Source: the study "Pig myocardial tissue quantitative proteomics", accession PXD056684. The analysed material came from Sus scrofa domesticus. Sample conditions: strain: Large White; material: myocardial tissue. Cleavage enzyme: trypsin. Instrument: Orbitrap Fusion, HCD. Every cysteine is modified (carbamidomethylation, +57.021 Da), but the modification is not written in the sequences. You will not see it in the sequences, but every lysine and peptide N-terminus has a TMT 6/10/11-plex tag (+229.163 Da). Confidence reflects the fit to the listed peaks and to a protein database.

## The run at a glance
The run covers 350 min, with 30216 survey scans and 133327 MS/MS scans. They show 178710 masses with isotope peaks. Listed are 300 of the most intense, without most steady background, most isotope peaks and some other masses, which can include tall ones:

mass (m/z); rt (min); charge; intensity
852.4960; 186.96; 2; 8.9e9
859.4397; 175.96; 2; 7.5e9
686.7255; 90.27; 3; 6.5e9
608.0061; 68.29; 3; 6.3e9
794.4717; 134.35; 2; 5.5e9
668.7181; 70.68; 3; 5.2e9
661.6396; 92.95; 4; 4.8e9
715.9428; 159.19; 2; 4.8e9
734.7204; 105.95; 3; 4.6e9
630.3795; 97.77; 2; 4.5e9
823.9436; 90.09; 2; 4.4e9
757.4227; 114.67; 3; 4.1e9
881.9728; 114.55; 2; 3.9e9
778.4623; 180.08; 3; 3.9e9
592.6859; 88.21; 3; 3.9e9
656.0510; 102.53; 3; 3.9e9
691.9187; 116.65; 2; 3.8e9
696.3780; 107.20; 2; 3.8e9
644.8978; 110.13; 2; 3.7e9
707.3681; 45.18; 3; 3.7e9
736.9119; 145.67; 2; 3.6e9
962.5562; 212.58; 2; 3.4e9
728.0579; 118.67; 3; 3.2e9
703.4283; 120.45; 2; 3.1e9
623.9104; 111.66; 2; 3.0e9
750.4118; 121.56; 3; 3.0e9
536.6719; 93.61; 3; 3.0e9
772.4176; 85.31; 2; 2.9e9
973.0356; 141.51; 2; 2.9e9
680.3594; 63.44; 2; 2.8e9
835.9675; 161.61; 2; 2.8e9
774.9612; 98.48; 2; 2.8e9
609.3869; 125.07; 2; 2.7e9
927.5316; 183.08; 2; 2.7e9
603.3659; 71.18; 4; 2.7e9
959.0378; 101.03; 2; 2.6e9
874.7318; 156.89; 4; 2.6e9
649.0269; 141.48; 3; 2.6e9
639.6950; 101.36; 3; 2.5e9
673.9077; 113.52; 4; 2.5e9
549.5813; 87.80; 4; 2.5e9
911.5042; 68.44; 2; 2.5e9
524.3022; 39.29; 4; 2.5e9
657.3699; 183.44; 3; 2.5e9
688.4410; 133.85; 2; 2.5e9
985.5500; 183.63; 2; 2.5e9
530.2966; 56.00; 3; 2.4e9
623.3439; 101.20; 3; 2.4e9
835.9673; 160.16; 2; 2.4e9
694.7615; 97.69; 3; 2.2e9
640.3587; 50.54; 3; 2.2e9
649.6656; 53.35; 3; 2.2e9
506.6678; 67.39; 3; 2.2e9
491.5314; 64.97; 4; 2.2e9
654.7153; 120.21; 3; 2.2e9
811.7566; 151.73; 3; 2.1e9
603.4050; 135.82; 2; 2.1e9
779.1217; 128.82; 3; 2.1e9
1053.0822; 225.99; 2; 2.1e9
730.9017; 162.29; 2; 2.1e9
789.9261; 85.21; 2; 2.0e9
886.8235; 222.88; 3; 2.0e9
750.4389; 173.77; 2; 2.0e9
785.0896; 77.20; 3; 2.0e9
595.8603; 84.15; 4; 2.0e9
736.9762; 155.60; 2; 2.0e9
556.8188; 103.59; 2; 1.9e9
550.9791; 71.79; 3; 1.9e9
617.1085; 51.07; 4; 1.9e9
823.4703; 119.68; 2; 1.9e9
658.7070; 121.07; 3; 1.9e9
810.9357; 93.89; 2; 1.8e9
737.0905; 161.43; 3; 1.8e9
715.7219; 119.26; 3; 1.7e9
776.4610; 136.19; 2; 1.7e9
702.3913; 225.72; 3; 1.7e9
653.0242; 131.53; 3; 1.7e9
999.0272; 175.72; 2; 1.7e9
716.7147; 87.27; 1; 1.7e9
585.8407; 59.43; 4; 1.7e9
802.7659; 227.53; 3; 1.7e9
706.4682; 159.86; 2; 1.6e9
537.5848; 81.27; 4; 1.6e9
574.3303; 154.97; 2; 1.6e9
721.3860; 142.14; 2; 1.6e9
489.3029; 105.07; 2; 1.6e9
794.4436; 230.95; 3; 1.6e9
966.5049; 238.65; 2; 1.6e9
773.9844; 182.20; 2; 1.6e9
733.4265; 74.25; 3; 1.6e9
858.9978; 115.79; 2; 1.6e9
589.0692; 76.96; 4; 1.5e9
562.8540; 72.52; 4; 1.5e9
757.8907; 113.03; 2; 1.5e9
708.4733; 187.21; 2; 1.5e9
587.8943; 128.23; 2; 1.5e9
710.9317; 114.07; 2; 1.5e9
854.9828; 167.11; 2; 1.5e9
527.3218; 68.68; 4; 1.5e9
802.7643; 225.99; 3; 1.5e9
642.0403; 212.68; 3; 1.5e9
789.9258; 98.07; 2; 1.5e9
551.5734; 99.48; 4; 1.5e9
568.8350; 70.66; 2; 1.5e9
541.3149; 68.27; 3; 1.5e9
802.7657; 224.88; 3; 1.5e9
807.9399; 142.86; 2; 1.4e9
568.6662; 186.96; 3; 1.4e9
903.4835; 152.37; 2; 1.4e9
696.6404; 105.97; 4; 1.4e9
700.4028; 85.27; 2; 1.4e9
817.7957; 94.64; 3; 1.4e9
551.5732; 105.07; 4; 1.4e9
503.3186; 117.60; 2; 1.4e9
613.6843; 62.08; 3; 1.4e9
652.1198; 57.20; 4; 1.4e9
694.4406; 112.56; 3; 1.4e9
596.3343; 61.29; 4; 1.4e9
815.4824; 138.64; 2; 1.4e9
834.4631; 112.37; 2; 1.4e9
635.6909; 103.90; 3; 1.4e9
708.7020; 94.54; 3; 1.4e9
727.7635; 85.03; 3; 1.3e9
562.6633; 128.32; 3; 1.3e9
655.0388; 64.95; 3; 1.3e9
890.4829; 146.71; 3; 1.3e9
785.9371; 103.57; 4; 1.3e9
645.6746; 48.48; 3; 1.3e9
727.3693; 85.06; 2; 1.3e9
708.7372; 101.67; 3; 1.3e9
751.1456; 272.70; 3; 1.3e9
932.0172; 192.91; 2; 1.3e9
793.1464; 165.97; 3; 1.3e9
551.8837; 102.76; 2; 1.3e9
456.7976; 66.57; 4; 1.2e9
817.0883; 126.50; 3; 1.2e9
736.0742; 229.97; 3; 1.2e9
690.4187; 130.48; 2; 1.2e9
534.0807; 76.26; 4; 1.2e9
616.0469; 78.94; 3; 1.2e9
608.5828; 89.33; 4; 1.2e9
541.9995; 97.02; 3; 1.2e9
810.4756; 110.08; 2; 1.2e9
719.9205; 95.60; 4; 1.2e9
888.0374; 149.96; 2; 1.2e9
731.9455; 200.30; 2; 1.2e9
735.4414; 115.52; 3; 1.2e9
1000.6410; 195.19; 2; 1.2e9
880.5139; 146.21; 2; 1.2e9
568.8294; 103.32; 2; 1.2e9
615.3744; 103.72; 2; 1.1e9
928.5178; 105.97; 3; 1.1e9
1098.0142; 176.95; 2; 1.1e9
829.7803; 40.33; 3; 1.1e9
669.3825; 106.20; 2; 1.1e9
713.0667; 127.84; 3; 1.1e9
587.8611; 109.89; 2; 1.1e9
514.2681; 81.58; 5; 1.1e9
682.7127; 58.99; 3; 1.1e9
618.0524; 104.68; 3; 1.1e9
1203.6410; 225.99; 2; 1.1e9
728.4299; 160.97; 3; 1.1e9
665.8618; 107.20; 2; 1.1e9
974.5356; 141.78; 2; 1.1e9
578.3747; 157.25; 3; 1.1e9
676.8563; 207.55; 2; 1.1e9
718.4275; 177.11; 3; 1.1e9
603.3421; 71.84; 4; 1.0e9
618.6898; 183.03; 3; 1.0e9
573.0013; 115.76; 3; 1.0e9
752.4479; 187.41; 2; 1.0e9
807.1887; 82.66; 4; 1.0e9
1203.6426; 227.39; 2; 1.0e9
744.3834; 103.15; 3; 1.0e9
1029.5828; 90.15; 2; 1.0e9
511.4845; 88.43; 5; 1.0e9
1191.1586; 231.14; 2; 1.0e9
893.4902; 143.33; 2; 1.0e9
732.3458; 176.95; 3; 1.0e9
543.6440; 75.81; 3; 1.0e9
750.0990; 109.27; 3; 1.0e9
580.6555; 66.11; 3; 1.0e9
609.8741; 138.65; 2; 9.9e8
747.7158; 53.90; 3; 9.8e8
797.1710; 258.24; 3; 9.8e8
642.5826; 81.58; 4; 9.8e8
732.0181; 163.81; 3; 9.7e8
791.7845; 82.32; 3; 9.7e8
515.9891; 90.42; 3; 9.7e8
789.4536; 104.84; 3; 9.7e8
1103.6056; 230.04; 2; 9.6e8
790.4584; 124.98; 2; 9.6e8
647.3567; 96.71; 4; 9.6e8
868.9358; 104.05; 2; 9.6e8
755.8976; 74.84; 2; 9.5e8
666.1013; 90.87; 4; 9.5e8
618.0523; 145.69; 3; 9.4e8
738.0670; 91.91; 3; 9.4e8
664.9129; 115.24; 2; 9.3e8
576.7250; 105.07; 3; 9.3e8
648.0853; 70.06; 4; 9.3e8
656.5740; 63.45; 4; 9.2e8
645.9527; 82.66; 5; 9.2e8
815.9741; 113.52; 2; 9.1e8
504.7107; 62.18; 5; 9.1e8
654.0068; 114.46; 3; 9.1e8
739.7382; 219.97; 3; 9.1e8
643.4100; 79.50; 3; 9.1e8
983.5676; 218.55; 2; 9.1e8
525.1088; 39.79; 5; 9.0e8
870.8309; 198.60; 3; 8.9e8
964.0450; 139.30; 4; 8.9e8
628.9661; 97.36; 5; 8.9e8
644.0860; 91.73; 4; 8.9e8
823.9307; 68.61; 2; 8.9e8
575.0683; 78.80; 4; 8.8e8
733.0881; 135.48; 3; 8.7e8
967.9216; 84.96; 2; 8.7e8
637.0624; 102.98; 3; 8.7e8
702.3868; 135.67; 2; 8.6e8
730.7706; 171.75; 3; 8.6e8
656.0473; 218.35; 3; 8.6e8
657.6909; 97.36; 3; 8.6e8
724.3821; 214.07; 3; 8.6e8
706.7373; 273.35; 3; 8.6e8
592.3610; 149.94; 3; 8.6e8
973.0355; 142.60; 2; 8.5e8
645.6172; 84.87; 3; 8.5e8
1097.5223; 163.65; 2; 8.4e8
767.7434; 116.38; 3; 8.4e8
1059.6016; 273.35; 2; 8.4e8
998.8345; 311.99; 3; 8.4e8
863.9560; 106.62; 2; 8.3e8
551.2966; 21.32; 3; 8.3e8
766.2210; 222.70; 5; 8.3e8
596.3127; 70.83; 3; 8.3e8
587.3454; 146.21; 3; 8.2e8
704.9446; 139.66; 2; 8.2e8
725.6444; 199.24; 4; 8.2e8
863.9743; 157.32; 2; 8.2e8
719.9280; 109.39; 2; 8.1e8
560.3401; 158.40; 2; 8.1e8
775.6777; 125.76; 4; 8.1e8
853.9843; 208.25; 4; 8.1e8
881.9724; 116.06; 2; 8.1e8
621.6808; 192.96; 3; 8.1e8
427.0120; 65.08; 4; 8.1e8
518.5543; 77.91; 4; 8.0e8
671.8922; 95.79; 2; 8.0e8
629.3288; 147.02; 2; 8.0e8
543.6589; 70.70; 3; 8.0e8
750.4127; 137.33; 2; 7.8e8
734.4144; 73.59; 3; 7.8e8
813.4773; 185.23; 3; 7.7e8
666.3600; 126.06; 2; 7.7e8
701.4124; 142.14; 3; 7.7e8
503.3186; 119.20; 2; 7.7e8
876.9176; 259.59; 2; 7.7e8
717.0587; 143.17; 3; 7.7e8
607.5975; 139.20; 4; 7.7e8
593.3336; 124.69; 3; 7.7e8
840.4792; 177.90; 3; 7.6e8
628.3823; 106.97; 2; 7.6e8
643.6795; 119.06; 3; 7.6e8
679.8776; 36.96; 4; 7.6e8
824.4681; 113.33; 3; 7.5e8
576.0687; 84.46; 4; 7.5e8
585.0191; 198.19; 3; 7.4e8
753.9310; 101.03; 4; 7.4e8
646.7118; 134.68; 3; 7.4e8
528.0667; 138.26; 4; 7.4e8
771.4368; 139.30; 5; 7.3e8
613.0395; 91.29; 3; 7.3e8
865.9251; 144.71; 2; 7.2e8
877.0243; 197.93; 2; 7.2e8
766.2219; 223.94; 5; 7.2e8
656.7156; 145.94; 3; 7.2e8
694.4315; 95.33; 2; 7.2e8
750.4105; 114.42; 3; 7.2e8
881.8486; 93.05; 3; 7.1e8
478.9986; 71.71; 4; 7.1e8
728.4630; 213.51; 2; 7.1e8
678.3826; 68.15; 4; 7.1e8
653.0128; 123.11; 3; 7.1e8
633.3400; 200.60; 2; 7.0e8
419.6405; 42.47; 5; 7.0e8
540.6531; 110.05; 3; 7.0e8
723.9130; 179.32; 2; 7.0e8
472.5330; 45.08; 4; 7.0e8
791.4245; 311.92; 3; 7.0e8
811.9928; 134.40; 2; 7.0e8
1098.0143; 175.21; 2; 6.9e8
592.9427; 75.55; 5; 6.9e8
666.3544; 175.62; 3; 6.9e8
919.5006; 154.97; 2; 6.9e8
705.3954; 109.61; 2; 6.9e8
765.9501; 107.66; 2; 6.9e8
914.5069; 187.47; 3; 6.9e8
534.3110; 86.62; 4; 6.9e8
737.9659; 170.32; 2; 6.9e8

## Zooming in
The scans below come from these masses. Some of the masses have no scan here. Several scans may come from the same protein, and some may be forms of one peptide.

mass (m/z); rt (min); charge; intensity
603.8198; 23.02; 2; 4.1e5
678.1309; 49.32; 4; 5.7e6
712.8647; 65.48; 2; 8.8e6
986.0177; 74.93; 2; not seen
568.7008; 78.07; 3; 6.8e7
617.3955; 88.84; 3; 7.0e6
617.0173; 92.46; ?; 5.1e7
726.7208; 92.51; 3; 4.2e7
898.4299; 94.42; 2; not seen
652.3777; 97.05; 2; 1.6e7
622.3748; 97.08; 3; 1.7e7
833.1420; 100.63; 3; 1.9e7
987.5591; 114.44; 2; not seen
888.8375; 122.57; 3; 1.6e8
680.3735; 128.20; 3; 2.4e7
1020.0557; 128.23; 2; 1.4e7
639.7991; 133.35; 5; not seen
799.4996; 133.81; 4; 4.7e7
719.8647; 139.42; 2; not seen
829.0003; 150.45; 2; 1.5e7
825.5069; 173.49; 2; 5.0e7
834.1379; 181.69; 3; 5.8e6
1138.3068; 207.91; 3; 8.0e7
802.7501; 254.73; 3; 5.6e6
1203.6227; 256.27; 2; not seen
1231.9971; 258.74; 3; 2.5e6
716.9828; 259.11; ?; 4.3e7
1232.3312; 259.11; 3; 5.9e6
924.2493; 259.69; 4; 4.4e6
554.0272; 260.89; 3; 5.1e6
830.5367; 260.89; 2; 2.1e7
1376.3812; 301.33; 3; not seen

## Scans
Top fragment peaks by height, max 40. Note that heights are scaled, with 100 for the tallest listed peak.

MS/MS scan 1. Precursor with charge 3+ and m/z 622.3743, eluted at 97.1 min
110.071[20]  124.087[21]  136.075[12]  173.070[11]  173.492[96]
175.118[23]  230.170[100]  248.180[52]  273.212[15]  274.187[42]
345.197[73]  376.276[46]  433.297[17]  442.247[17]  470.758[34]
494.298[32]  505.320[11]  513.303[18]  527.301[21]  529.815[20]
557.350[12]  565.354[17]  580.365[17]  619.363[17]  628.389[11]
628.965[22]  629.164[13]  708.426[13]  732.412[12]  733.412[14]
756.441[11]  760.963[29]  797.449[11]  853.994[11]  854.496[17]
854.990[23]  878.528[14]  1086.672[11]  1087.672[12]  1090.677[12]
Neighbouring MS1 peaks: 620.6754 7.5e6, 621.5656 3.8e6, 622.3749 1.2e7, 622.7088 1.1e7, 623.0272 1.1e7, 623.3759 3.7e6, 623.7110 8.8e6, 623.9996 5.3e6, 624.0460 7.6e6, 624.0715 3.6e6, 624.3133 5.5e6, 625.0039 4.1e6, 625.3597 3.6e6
Candidate peptides:
- N[+0.9840]GIKDAVQFGK (prob. 99%)
Source protein: MICOS complex subunit (APOOL, A0A8D1L910)
Assignments:
whole tag: 230.170
b1: 345.197
y1: 376.276
b5^2: 494.298
y10^2: 760.963
b6^2: 529.815
y3: 580.365
y2: 433.297
y6: 878.528
y4: 708.426

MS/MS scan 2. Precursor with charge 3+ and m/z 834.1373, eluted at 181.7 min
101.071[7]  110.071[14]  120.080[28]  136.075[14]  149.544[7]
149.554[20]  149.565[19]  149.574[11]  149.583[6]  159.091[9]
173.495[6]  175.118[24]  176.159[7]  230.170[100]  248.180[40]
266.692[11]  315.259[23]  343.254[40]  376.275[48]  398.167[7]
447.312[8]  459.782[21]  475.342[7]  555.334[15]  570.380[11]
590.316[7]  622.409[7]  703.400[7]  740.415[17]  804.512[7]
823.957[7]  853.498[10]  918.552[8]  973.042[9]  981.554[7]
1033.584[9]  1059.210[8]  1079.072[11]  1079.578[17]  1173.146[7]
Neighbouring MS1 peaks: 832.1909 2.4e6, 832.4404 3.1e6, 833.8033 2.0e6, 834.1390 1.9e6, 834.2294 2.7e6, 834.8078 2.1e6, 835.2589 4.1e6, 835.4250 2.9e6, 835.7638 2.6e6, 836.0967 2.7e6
Candidate peptides:
- LPDGQLQVTWVDLASDRK picked at isotope +1 (prob. 99%)
Source protein: FAD/NAD(P)-binding domain-containing protein (A0A8D0ZX74)
Assignments:
whole tag: 230.170
y1: 376.275
b1: 343.254
a1: 315.259
y6^2: 459.782
y17^2 13C: 1079.578
b5: 740.415
b3: 555.334
y17^2: 1079.072
y2^2: 266.692
b6: 853.498
y15^2: 973.042
W immonium: 159.091
y7: 1033.584
y6: 918.552
y12^2: 823.957
int PDGQ: 398.167
b7: 981.554
Q immonium: 101.071

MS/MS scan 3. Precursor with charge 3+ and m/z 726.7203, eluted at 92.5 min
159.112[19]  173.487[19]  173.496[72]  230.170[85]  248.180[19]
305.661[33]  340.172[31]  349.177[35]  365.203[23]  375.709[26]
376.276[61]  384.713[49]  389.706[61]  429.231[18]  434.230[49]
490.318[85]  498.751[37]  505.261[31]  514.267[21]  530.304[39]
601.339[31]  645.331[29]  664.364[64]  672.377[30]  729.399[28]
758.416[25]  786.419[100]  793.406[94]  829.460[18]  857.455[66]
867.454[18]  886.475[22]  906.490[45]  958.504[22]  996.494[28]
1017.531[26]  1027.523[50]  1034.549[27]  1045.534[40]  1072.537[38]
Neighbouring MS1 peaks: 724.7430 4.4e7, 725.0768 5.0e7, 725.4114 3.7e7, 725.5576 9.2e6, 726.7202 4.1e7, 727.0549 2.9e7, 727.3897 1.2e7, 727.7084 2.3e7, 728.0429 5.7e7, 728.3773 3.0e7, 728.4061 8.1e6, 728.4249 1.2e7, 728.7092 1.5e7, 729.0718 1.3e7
Candidate peptides:
- QAGSVGGLQWCGESKR (prob. 30%)
- PSRPRGPEGGGGRAGGGSSPR (prob. 25%)
Source protein: Mini-chromosome maintenance complex-binding protein (MCMBP, A0A4X1SSW5), if the peptide is right
Assignments for the first candidate:
b7: 786.419
whole tag: 230.170
b5: 672.377
b6: 729.399

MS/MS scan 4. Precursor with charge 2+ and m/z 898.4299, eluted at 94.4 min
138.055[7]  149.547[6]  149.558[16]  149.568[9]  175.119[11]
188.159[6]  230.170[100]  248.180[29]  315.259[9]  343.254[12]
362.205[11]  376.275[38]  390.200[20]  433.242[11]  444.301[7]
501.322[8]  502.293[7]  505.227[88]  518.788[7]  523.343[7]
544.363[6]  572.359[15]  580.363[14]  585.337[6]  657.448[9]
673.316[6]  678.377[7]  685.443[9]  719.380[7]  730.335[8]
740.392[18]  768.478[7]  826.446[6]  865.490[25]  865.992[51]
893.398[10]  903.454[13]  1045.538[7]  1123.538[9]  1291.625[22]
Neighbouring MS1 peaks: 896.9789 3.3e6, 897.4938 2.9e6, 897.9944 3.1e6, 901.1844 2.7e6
Candidate peptides:
- CDPAGYYCGFK (prob. 99%)
Source protein: Mitochondrial ribonuclease P catalytic subunit (PSMA6, A0A8D1B2F1)
Assignments:
whole tag: 230.170
b2: 505.227
y1: 376.275
y9: 1291.625
b1: 390.200
y4: 740.392
y3: 580.363
y5: 903.454
a1: 362.205
b6: 893.398
y7: 1123.538
b5: 730.335
y2: 523.343
b4: 673.316
Likely co-fragmented peptide: LTGAIM[+15.9949]HFGNMK/2 at m/z 897.49, with b2 444.301, b3 501.322, b4 572.359, y4 678.377, b5 685.443

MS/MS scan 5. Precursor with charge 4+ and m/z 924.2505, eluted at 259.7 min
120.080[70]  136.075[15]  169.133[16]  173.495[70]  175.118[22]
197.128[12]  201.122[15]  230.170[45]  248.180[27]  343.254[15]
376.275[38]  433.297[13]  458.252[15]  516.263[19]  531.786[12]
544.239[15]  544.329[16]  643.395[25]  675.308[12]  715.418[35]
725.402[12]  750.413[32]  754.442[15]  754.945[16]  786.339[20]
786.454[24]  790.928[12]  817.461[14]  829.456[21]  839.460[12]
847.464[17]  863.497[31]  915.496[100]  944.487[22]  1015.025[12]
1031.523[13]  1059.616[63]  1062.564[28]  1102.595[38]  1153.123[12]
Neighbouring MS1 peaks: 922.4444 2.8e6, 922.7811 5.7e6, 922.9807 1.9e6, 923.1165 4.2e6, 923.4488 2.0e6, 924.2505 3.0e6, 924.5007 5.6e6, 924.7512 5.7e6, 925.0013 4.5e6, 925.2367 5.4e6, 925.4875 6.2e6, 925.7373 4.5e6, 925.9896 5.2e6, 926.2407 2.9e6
Candidate peptides:
- IVSGEAEFVEVTPENLQDFVGKPVFTVER (prob. 90%)
Source protein: Lon protease homolog, mitochondrial (LONP1, A0A8D1J7Z7)
Assignments:
b7: 915.496
F immonium: 120.080
whole tag: 230.170
y17^2: 1102.595
b5: 715.418
y6: 750.413
b8: 1062.564
b6: 786.454
y1: 175.118
y7-H2O: 829.456
y7: 847.464
int PV-CO: 169.133
y11^2 13C: 754.945
b1: 343.254
int VT: 201.122
y11^2: 754.442
y18^2: 1153.123
int PV: 197.128

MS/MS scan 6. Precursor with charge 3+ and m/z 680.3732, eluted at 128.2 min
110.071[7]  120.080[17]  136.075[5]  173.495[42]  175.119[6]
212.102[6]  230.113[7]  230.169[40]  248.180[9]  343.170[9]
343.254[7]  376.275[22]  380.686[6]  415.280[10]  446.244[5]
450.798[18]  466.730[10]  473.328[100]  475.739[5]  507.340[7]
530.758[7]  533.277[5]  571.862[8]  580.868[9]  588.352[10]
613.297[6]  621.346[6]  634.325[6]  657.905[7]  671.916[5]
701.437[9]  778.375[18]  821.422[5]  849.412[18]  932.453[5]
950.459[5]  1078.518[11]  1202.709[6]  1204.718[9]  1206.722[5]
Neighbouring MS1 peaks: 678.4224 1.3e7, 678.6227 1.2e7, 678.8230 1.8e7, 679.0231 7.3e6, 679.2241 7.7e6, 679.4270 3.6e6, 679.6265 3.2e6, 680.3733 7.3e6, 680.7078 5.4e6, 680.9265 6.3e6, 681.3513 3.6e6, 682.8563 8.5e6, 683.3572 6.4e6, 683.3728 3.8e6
Candidate peptides:
- SESTSGATQFLLDPK (prob. 99%)
Source protein: MICOS complex subunit (APOOL, A0A8D1L910)
Assignments:
y2: 473.328
whole tag: 230.169
y1: 376.275
b6: 778.375
b7: 849.412
F immonium: 120.080
b9: 1078.518
y3: 588.352
y4: 701.437
int TQ: 230.113
int TQ-H2O: 212.102
b4: 634.325
b8-H2O: 932.453
b8: 950.459
b3: 533.277
b2: 446.244
a7: 821.422

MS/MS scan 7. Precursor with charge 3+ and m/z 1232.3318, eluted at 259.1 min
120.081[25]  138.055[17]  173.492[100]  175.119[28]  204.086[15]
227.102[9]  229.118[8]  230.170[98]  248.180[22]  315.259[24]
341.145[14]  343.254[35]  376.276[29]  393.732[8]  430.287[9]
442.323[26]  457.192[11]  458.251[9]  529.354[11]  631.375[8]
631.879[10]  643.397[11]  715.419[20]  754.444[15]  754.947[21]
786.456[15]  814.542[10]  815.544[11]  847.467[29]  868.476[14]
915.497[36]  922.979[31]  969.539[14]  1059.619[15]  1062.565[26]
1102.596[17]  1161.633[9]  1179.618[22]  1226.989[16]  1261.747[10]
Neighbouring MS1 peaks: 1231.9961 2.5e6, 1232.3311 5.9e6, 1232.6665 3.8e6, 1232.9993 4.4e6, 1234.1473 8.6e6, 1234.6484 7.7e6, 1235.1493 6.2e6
Candidate peptides:
- IVSGEAEFVEVTPENLQDFVGKPVFTVER picked at isotope +1 (prob. 90%)
Source protein: Lon protease homolog, mitochondrial (LONP1, A0A8D1J7Z7)
Assignments:
whole tag: 230.170
b7: 915.497
b1: 343.254
y7: 847.467
y1: 175.119
b8: 1062.565
b2: 442.323
F immonium: 120.081
a1: 315.259
y11^2 13C: 754.947
b5: 715.419
y17^2: 1102.596
y11^2: 754.444
b6: 786.456
int PEN: 341.145
b3: 529.354
y9: 1261.747
y9^2 13C: 631.879
b9: 1161.633
y9^2: 631.375

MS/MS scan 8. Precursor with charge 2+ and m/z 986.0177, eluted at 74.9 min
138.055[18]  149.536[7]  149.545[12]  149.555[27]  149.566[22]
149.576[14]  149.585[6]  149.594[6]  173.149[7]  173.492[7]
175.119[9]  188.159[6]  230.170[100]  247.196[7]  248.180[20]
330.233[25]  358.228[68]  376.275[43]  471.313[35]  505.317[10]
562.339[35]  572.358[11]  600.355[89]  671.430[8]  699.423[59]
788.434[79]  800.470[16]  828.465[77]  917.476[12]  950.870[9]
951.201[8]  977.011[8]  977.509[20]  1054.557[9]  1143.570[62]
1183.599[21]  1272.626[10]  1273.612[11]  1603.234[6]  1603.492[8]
Candidate peptides:
- QLEVEPEEPEGEK (prob. 99%)
Source protein: Lon protease homolog, mitochondrial (LONP1, A0A8D1J7Z7)
Assignments:
whole tag: 230.170
b3: 600.355
y5: 788.434
b5: 828.465
b1: 358.228
y8: 1143.570
b4: 699.423
y1: 376.275
b2: 471.313
y3: 562.339
a1: 330.233
b8: 1183.599
p-NH3^2: 977.509
a5: 800.470
y6: 917.476
a3: 572.358
y2: 505.317
b7: 1054.557
a4: 671.430
p-H2O^2: 977.011

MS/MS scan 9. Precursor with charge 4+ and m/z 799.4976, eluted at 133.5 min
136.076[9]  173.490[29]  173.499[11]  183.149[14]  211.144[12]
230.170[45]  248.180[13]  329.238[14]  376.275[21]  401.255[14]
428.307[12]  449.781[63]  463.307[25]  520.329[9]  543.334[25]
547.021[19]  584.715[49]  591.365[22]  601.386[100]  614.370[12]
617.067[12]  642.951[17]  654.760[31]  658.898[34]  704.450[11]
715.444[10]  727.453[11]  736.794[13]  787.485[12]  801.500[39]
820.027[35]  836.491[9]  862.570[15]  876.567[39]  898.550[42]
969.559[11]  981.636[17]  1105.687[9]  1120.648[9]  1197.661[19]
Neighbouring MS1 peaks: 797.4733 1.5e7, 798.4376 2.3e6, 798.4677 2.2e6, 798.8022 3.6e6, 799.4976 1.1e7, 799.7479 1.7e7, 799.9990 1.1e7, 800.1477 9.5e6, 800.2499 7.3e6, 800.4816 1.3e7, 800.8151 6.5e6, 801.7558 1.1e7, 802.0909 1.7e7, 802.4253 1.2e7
Candidate peptides:
- KQLVKPEQLPIYTAPPLQSK (prob. 99%)
Source protein: MICOS complex subunit (APOOL, A0A8D1L910)
Assignments:
y6^2: 449.781
b9^3: 584.715
whole tag: 230.170
y6: 898.550
y5: 801.500
b9^2: 876.567
b8^2: 820.027
b11^3: 654.760
y2: 463.307
y3: 591.365
y1: 376.275
b8^3: 547.021
b11^2: 981.636
b5^2: 642.951
int LP-CO: 183.149
y5^2: 401.255
b10^3: 617.067
int LP: 211.144
y4: 704.450
Y immonium: 136.076

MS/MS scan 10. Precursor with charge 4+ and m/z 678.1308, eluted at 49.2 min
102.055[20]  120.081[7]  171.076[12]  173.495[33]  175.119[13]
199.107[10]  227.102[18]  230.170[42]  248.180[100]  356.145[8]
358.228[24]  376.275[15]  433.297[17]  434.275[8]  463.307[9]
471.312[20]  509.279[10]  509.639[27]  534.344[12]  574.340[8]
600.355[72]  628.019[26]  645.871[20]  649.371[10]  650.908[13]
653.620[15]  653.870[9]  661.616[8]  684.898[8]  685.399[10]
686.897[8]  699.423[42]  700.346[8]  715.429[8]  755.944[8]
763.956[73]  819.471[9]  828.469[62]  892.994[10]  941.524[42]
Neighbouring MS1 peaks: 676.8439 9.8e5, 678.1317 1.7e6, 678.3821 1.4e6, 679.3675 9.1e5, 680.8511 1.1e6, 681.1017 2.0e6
Relative to scan 8, this peptide measures about 738.47 Da heavier. The peaks in common include that scan's b1, b2, b3, b4 and b5.
Candidate peptides:
- QLEVEPEEPEGEKQKPR (prob. 99%)
Source protein: Lon protease homolog, mitochondrial (LONP1, A0A8D1J7Z7)
Assignments:
y9^2: 763.956
b3: 600.355
b5: 828.469
whole tag: 230.170
b4: 699.423
y12^2: 941.524
y9^3: 509.639
y12^3: 628.019
b1: 358.228
b2: 471.312
E immonium: 102.055
int EP: 227.102
y7^2: 650.908
y1: 175.119
int EP-CO: 199.107
y11^2: 892.994
y10-H2O^2: 819.471
y8^2: 715.429
int EPE: 356.145
y7^3: 434.275

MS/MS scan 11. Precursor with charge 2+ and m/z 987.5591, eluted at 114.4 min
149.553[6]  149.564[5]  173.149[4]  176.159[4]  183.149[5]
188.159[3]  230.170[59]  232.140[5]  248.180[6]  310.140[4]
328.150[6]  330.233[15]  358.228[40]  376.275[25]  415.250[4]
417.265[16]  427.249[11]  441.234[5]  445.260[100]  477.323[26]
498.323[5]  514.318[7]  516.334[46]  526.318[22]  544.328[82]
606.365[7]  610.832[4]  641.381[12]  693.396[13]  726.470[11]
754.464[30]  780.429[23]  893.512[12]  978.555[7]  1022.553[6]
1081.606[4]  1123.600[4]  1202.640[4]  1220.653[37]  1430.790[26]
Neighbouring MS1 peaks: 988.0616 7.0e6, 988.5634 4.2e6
Candidate peptides:
- QSVPLPTELSSETK (prob. 99%)
Source protein: MICOS complex subunit (APOOL, A0A8D1L910)
Assignments:
b2: 445.260
b3: 544.328
whole tag: 230.170
a3: 516.334
b1: 358.228
y9: 1220.653
b5: 754.464
y2: 477.323
y11: 1430.790
y1: 376.275
y5: 780.429
b3-H2O: 526.318
a2: 417.265
a1: 330.233
y4: 693.396
b4: 641.381
y6: 893.512
b2-H2O: 427.249
a5: 726.470
p-H2O^2: 978.555
y3: 606.365
y7: 1022.553
int PTE: 328.150
int LPTE: 441.234
int PTE-H2O: 310.140
y9-H2O: 1202.640
b8: 1081.606
y9^2: 610.832
y8: 1123.600

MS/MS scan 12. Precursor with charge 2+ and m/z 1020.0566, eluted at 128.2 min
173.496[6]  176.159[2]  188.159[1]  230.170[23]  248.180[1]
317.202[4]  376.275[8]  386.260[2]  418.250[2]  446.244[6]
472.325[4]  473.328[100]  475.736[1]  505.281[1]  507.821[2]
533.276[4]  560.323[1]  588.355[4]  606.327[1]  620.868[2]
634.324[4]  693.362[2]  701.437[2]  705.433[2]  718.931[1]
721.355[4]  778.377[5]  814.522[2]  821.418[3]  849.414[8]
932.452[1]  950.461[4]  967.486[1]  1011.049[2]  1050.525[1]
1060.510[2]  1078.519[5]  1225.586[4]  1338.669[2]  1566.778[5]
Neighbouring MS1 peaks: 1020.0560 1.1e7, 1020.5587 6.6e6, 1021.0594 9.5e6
Same neutral mass as scan 6, at another charge and at about the same time. The peaks in common include scan 6's b6, b7, b8, b9, y1, y2, y3 and y4.
Candidate peptides:
- SESTSGATQFLLDPK (prob. 99%)
Source protein: MICOS complex subunit (APOOL, A0A8D1L910)
Assignments:
y2: 473.328
whole tag: 230.170
y1: 376.275
b7: 849.414
b2: 446.244
b9: 1078.519
b6: 778.377
b13: 1566.778
b10: 1225.586
b8: 950.461
b4: 634.324
y3: 588.355
b1: 317.202
b5: 721.355
b3: 533.276
a7: 821.418
b11: 1338.669
y4: 701.437
a2: 418.250
y5: 814.522
b9-H2O: 1060.510
p-H2O^2: 1011.049
a5: 693.362
a9: 1050.525
a4: 606.327
a3: 505.281
b8-H2O: 932.452

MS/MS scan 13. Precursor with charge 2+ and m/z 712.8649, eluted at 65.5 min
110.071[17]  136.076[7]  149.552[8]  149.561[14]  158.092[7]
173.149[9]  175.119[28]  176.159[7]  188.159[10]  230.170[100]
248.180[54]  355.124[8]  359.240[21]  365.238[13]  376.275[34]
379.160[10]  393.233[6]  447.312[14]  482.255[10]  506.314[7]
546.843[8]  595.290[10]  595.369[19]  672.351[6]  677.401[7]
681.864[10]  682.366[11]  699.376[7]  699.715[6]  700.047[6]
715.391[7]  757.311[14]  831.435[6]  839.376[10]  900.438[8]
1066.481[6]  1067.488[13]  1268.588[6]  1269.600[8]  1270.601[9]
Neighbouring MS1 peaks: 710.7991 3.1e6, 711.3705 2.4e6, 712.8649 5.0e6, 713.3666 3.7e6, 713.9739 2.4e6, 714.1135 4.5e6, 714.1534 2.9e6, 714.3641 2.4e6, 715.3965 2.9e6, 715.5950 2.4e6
Candidate peptides:
- YSDENLDLAR (prob. 90%)
Source protein: Lon protease homolog, mitochondrial (LONP1, A0A8D1J7Z7)
Assignments:
whole tag: 230.170
y1: 175.119
y3: 359.240
a1: 365.238
b3: 595.290
Y immonium: 136.076
y1-NH3: 158.092
b7: 1066.481
b1: 393.233

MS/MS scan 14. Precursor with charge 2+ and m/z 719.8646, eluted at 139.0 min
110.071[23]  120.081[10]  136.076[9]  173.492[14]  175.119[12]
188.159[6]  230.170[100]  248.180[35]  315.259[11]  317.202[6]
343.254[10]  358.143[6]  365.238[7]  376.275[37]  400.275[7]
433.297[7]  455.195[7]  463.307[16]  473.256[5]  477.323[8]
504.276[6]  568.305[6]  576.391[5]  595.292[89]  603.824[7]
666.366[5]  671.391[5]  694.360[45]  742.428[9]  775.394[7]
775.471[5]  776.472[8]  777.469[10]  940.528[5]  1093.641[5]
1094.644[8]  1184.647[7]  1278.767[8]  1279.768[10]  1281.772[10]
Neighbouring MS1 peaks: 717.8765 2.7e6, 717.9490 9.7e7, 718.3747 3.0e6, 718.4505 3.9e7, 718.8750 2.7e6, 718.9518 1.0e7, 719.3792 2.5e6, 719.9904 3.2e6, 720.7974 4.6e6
Candidate peptides: none found

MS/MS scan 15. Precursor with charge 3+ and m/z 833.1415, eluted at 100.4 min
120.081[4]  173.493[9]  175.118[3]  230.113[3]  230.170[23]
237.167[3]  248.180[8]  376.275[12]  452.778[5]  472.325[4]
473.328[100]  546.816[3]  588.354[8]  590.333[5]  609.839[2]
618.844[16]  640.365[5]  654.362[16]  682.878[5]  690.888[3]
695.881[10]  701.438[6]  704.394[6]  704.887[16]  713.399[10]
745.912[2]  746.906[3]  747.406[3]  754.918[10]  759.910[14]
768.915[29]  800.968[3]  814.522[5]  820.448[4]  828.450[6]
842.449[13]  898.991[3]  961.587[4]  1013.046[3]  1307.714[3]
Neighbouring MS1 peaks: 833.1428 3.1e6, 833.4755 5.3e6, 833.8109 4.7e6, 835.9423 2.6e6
Compared with scan 12, the neutral mass is about 458.30 Da heavier. The peaks in common include scan 12's y1, y2, y3, y4 and y5. Moved by the same mass: scan 12's b7 to 1307.714 (b9 here).
Candidate peptides:
- TKSESTSGATQFLLDPK (prob. 99%)
Source protein: MICOS complex subunit (APOOL, A0A8D1L910)
Assignments:
y2: 473.328
b11^2: 768.915
whole tag: 230.170
b9^2: 654.362
b8^2: 618.844
b10^2: 704.887
b11-H2O^2: 759.910
b12^2: 842.449
y1: 376.275
b10-H2O^2: 695.881
y3: 588.354
y4: 701.438
b7^2: 590.333
b4^2: 452.778
y5: 814.522
F immonium: 120.081
y6: 961.587
b13^2: 898.991
b15^2: 1013.046
int TQ: 230.113
b6^2: 546.816
b9: 1307.714
y2^2: 237.167
b8-H2O^2: 609.839

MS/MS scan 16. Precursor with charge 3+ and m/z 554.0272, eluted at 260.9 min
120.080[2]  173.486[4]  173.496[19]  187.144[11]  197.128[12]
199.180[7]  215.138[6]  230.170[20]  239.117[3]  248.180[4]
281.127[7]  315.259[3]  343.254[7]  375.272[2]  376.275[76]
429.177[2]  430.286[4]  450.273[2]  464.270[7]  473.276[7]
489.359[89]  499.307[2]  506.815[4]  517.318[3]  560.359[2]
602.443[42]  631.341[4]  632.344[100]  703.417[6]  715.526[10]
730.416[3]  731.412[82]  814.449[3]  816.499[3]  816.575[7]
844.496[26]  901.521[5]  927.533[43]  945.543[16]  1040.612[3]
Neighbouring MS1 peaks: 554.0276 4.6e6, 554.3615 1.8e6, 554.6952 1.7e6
Candidate peptides:
- LSSDVLTLLIK (prob. 99%)
Source protein: Lon protease homolog, mitochondrial (LONP1, A0A8D1J7Z7)
Assignments:
b4: 632.344
y2: 489.359
b5: 731.412
y1: 376.275
b7-H2O: 927.533
y3: 602.443
b6: 844.496
whole tag: 230.170
b7: 945.543
int LT-H2O: 197.128
int LT-CO: 187.144
y4: 715.526
b1: 343.254
y5: 816.575
int LT: 215.138
a5: 703.417
b2: 430.286
a6: 816.499
b3: 517.318
a1: 315.259
b8-H2O: 1040.612
b3-H2O: 499.307

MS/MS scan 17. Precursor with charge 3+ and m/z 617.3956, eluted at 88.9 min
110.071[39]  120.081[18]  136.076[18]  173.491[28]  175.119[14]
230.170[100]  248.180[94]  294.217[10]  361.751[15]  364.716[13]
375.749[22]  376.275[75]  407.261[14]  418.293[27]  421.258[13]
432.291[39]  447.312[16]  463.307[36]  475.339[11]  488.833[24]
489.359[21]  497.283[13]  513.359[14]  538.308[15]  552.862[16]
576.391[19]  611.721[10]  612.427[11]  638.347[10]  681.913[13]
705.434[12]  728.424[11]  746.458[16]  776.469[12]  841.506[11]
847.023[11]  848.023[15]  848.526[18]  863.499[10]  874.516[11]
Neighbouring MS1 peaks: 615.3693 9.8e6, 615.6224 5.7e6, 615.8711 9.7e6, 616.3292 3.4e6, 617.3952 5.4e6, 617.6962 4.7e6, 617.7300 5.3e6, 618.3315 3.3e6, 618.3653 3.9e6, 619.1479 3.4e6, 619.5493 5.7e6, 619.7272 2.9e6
Candidate peptides:
- KYLLQEQLK (prob. 99%)
Source protein: Lon protease homolog, mitochondrial (LONP1, A0A8D1J7Z7)
Assignments:
whole tag: 230.170
y1: 376.275
b3^2: 432.291
b4^2: 488.833
b2^2: 375.749
y2: 489.359
Y immonium: 136.076
b5^2: 552.862
y4: 746.458
y5: 874.516
b1^2: 294.217
p-NH3^3: 611.721

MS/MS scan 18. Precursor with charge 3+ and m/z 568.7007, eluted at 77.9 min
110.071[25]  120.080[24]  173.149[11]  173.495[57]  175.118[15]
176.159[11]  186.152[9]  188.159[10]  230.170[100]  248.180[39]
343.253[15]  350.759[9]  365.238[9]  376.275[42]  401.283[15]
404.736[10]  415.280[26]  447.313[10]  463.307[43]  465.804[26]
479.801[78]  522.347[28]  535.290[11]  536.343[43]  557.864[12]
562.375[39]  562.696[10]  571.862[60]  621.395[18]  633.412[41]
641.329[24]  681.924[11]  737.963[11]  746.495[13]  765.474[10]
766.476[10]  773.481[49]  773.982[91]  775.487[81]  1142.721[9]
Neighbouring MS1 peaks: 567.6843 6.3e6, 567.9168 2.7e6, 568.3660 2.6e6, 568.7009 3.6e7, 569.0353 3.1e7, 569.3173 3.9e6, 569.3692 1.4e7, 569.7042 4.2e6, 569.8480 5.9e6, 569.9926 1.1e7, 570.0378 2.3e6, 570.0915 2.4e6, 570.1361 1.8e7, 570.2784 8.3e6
Candidate peptides:
- LKEELAVSK (prob. 99%)
Source protein: B-cell receptor-associated protein (A0A480VNC1)
Assignments:
whole tag: 230.170
b4^2: 479.801
b6^2: 571.862
y2: 463.307
b5^2: 536.343
y1: 376.275
y4: 633.412
y3: 562.375
b3^2: 415.280
b7^2: 621.395
b1: 343.253
y5: 746.495
p-H2O^3: 562.696
b6: 1142.721
b2^2: 350.759
y5-NH3^2: 365.238

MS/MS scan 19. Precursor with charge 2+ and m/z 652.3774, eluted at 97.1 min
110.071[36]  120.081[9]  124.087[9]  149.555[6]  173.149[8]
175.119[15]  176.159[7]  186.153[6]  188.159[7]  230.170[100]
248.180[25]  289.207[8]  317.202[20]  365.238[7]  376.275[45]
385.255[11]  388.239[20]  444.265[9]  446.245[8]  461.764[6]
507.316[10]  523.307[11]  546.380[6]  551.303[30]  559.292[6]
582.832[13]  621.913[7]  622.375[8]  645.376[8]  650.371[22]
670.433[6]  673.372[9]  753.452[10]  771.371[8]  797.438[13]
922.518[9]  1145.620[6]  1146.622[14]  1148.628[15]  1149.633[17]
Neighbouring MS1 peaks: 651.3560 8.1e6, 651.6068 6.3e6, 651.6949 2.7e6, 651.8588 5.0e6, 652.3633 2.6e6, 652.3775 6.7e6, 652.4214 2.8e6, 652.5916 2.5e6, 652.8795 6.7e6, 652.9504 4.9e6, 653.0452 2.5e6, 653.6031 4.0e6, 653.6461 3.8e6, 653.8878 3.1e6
Candidate peptides:
- SAYVFMK (prob. 99%)
Source protein: MICOS complex subunit (APOOL, A0A8D1L910)
Assignments:
whole tag: 230.170
y1: 376.275
b3: 551.303
b4: 650.371
b1: 317.202
b2: 388.239
b5: 797.438
a3: 523.307
y4: 753.452
y2: 507.316
F immonium: 120.081
a1: 289.207
a4: 622.375

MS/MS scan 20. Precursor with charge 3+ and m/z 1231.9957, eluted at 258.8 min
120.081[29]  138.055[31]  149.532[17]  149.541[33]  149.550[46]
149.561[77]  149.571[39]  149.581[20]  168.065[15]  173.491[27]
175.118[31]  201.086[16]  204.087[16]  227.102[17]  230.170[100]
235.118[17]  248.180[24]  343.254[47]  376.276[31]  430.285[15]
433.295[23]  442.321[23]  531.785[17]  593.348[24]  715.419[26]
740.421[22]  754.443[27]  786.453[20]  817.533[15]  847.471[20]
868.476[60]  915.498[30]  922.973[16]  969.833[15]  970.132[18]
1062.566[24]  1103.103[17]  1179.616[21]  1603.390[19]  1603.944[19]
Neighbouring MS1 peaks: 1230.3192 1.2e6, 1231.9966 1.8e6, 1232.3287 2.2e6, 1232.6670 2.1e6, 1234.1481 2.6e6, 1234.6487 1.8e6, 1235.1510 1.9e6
The same neutral mass as scan 5, at another charge. Shared peaks include scan 5's b1, b5, b6, b7, b8, y1, y7 and y11^2.
Candidate peptides:
- IVSGEAEFVEVTPENLQDFVGKPVFTVER (prob. 90%)
Source protein: Lon protease homolog, mitochondrial (LONP1, A0A8D1J7Z7)
Assignments:
whole tag: 230.170
b1: 343.254
y1: 175.118
b7: 915.498
F immonium: 120.081
y11^2: 754.443
b5: 715.419
b8: 1062.566
b2: 442.321
b6: 786.453
y7: 847.471

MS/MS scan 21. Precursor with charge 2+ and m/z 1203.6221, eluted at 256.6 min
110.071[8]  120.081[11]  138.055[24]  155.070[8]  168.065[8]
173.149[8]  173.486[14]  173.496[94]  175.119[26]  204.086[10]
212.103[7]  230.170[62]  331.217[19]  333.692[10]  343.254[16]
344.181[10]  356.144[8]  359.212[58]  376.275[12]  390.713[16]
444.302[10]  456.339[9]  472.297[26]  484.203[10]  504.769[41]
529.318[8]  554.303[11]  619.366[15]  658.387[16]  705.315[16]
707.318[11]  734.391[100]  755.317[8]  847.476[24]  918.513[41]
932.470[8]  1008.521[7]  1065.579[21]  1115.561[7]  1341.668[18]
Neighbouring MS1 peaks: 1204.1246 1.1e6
Candidate peptides:
- EIFDIAFPEEQAEALAVER (prob. 99%)
Source protein: Lon protease homolog, mitochondrial (LONP1, A0A8D1J7Z7)
Assignments:
b4: 734.391
whole tag: 230.170
b1: 359.212
b6: 918.513
y1: 175.119
b2: 472.297
b5: 847.476
b7: 1065.579
a1: 331.217
y12: 1341.668
y6: 658.387
b3: 619.366
F immonium: 120.081
a2: 444.302
int PEEQ: 484.203
int PEE: 356.144
y10: 1115.561

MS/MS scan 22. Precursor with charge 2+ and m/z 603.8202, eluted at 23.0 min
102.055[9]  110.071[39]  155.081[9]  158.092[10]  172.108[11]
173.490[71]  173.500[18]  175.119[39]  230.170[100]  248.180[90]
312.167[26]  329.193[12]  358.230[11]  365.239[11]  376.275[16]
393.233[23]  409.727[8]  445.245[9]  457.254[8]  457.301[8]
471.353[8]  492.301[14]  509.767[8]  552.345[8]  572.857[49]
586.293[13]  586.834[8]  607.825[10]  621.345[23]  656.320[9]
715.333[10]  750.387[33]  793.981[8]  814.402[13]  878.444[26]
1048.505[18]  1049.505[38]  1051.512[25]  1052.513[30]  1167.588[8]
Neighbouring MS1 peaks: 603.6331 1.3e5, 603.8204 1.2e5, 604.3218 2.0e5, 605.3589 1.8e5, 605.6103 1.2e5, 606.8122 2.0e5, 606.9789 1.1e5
Candidate peptides:
- YVEEQPGR (prob. 99%)
Source protein: MICOS complex subunit (APOOL, A0A8D1L910)
Assignments:
whole tag: 230.170
y1: 175.119
b4: 750.387
b5: 878.444
y3-NH3: 312.167
b1: 393.233
b3: 621.345
b2: 492.301
y7: 814.402
y5: 586.293
y3: 329.193
a1: 365.239
y1-NH3: 158.092
y6: 715.333
E immonium: 102.055
y4: 457.254

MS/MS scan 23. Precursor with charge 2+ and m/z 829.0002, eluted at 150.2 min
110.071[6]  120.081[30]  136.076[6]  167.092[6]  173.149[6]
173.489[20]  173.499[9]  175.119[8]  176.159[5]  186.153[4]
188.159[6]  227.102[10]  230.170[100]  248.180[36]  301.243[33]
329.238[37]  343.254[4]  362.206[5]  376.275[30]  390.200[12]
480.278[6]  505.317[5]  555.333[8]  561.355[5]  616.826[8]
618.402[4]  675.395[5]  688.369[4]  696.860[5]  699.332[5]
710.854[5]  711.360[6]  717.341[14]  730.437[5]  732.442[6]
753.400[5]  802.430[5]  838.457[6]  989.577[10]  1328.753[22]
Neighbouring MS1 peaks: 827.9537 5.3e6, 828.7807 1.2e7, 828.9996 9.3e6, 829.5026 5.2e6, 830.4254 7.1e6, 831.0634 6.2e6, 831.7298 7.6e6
Candidate peptides:
- VPEIGSLNLEK (prob. 99%)
Source protein: FAD/NAD(P)-binding domain-containing protein (A0A8D0ZX74)
Assignments:
whole tag: 230.170
b1: 329.238
a1: 301.243
y1: 376.275
y10: 1328.753
y7: 989.577
b3: 555.333
y4: 732.442
y2: 505.317
y3: 618.402

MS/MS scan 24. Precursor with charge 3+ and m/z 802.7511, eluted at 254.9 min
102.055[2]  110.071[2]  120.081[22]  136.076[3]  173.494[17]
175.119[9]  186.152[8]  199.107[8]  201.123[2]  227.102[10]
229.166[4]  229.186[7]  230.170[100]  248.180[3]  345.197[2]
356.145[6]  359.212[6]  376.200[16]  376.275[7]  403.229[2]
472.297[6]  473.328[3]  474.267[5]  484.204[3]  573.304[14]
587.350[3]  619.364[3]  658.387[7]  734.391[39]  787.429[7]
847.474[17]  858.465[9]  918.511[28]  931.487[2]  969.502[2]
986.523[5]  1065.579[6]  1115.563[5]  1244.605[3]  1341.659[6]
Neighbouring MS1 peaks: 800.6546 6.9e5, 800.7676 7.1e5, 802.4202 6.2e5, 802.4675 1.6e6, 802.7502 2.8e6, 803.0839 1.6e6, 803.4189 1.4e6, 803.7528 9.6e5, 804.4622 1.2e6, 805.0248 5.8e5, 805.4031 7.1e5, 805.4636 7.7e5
Same neutral mass as scan 21, in a different charge state, but 2 min earlier. Shared peaks include scan 21's b4, b5, b6, b7, y1, y6, y10 and y12.
Candidate peptides:
- EIFDIAFPEEQAEALAVER (prob. 99%)
Source protein: Lon protease homolog, mitochondrial (LONP1, A0A8D1J7Z7)
Assignments:
whole tag: 230.170
b4: 734.391
b6: 918.511
F immonium: 120.081
b5: 847.474
int PE: 227.102
y8: 858.465
y1: 175.119
int PE-CO: 199.107
y6: 658.387
y7: 787.429
y12: 1341.659
int PEE: 356.145
b2: 472.297
b1: 359.212
b7: 1065.579
y9: 986.523
y10: 1115.563
y4: 474.267
b3: 619.364
y11: 1244.605
int PEEQ: 484.204
y5: 587.350
y3: 403.229
y9-NH3: 969.502
E immonium: 102.055

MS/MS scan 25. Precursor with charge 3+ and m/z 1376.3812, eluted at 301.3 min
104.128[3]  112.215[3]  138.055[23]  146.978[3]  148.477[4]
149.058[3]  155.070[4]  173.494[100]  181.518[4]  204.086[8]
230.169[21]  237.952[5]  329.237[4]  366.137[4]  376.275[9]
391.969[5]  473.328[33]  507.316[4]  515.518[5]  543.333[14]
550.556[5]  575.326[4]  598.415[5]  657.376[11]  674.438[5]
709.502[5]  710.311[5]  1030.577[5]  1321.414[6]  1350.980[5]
Candidate peptides:
- VVDNPIYLSDMGAALTGAESHELQDVLEETNIPK (prob. 60%)
Source protein: Lon protease homolog, mitochondrial (LONP1, A0A8D1J7Z7), if the peptide is right
Assignments:
y2: 473.328
whole tag: 230.169
b3: 543.333
b4: 657.376
y1: 376.275
b7: 1030.577
b1: 329.237

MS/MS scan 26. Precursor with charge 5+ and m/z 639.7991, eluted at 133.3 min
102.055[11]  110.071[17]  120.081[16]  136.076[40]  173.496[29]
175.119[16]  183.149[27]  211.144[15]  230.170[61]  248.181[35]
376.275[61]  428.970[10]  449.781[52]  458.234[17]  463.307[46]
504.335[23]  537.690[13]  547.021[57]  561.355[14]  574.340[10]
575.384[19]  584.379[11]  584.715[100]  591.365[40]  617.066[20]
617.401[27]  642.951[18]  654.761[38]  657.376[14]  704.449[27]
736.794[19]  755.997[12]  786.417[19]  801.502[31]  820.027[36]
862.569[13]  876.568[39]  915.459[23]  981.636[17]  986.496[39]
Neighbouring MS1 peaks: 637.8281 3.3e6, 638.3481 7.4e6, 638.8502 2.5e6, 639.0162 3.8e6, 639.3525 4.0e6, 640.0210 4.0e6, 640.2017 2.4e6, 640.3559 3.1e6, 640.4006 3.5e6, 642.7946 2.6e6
The same neutral mass as scan 9, in a different charge state and at about the same time. Shared peaks include scan 9's b11^2, b11^3, y1, y2, y3, y4, y5 and y6^2.
Candidate peptides:
- KQLVKPEQLPIYTAPPLQSK (prob. 99%)
Source protein: MICOS complex subunit (APOOL, A0A8D1L910)
Assignments:
b9^3: 584.715
whole tag: 230.170
y1: 376.275
b8^3: 547.021
y6^2: 449.781
y2: 463.307
y3: 591.365
Y immonium: 136.076
b9^2: 876.568
b11^3: 654.761
b8^2: 820.027
y5: 801.502
int LP-CO: 183.149
y4: 704.449
b10^3 13C: 617.401
b7^3: 504.335
b10^3: 617.066
b5^2: 642.951
b11^2: 981.636
int LP: 211.144
b7^2: 755.997
E immonium: 102.055
y3-NH3: 574.340
b5^3: 428.970

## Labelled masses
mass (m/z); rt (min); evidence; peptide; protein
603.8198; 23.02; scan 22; YVEEQPGR; APOOL
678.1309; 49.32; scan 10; QLEVEPEEPEGEKQKPR; LONP1
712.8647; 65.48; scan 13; YSDENLDLAR; LONP1
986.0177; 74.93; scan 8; QLEVEPEEPEGEK; LONP1
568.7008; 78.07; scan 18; LKEELAVSK; B-cell receptor-associated protein (A0A480VNC1)
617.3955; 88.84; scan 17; KYLLQEQLK; LONP1
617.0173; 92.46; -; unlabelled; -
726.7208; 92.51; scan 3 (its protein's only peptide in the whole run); QAGSVGGLQWCGESKR (only a guess); MCMBP, if the peptide is right (rests on one peptide)
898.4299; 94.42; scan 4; CDPAGYYCGFK; PSMA6
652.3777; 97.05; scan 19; SAYVFMK; APOOL
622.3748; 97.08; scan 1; N[+0.9840]GIKDAVQFGK; APOOL
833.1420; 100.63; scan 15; TKSESTSGATQFLLDPK; APOOL
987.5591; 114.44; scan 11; QSVPLPTELSSETK; APOOL
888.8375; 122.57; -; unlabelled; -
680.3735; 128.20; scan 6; SESTSGATQFLLDPK; APOOL
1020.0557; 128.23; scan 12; SESTSGATQFLLDPK; APOOL
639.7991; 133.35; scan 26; KQLVKPEQLPIYTAPPLQSK; APOOL
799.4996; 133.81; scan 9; KQLVKPEQLPIYTAPPLQSK; APOOL
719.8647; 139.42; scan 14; unlabelled; -
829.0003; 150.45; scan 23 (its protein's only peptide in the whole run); VPEIGSLNLEK; FAD/NAD(P)-binding domain-containing protein (A0A8D0ZX74) (rests on one peptide)
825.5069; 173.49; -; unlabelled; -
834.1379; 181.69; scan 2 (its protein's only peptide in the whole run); LPDGQLQVTWVDLASDRK picked at isotope +1; FAD/NAD(P)-binding domain-containing protein (A0A8D0ZX74) (rests on one peptide)
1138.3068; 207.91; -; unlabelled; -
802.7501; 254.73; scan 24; EIFDIAFPEEQAEALAVER; LONP1
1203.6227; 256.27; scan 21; EIFDIAFPEEQAEALAVER; LONP1
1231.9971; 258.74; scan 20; IVSGEAEFVEVTPENLQDFVGKPVFTVER; LONP1
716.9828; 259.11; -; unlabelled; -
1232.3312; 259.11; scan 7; IVSGEAEFVEVTPENLQDFVGKPVFTVER picked at isotope +1; LONP1
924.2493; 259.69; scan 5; IVSGEAEFVEVTPENLQDFVGKPVFTVER; LONP1
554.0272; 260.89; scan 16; LSSDVLTLLIK; LONP1
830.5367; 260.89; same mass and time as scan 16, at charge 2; LSSDVLTLLIK; LONP1
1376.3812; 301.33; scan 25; VVDNPIYLSDMGAALTGAESHELQDVLEETNIPK (uncertain); LONP1, if the peptide is right

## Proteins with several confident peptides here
- Scans 1, 6, 9, 11, 12, 15, 19, 22 and 26: 7 peptides of MICOS complex subunit (APOOL, A0A8D1L910). These scans cover residues 34-61, 82-99 and 220-250 of its 269 residues.
- Scans 2 and 23: 2 peptides of FAD/NAD(P)-binding domain-containing protein (A0A8D0ZX74). These scans cover residues 392-409 and 424-434 of its 741 residues.
- Scans 5, 7, 8, 10, 13, 16, 17, 20, 21 and 24: 7 peptides of Lon protease homolog, mitochondrial (LONP1, A0A8D1J7Z7). These scans cover residues 220-236, 393-401, 473-482, 691-701, 727-755 and 969-987 of its 987 residues. Scan 25 may belong here too.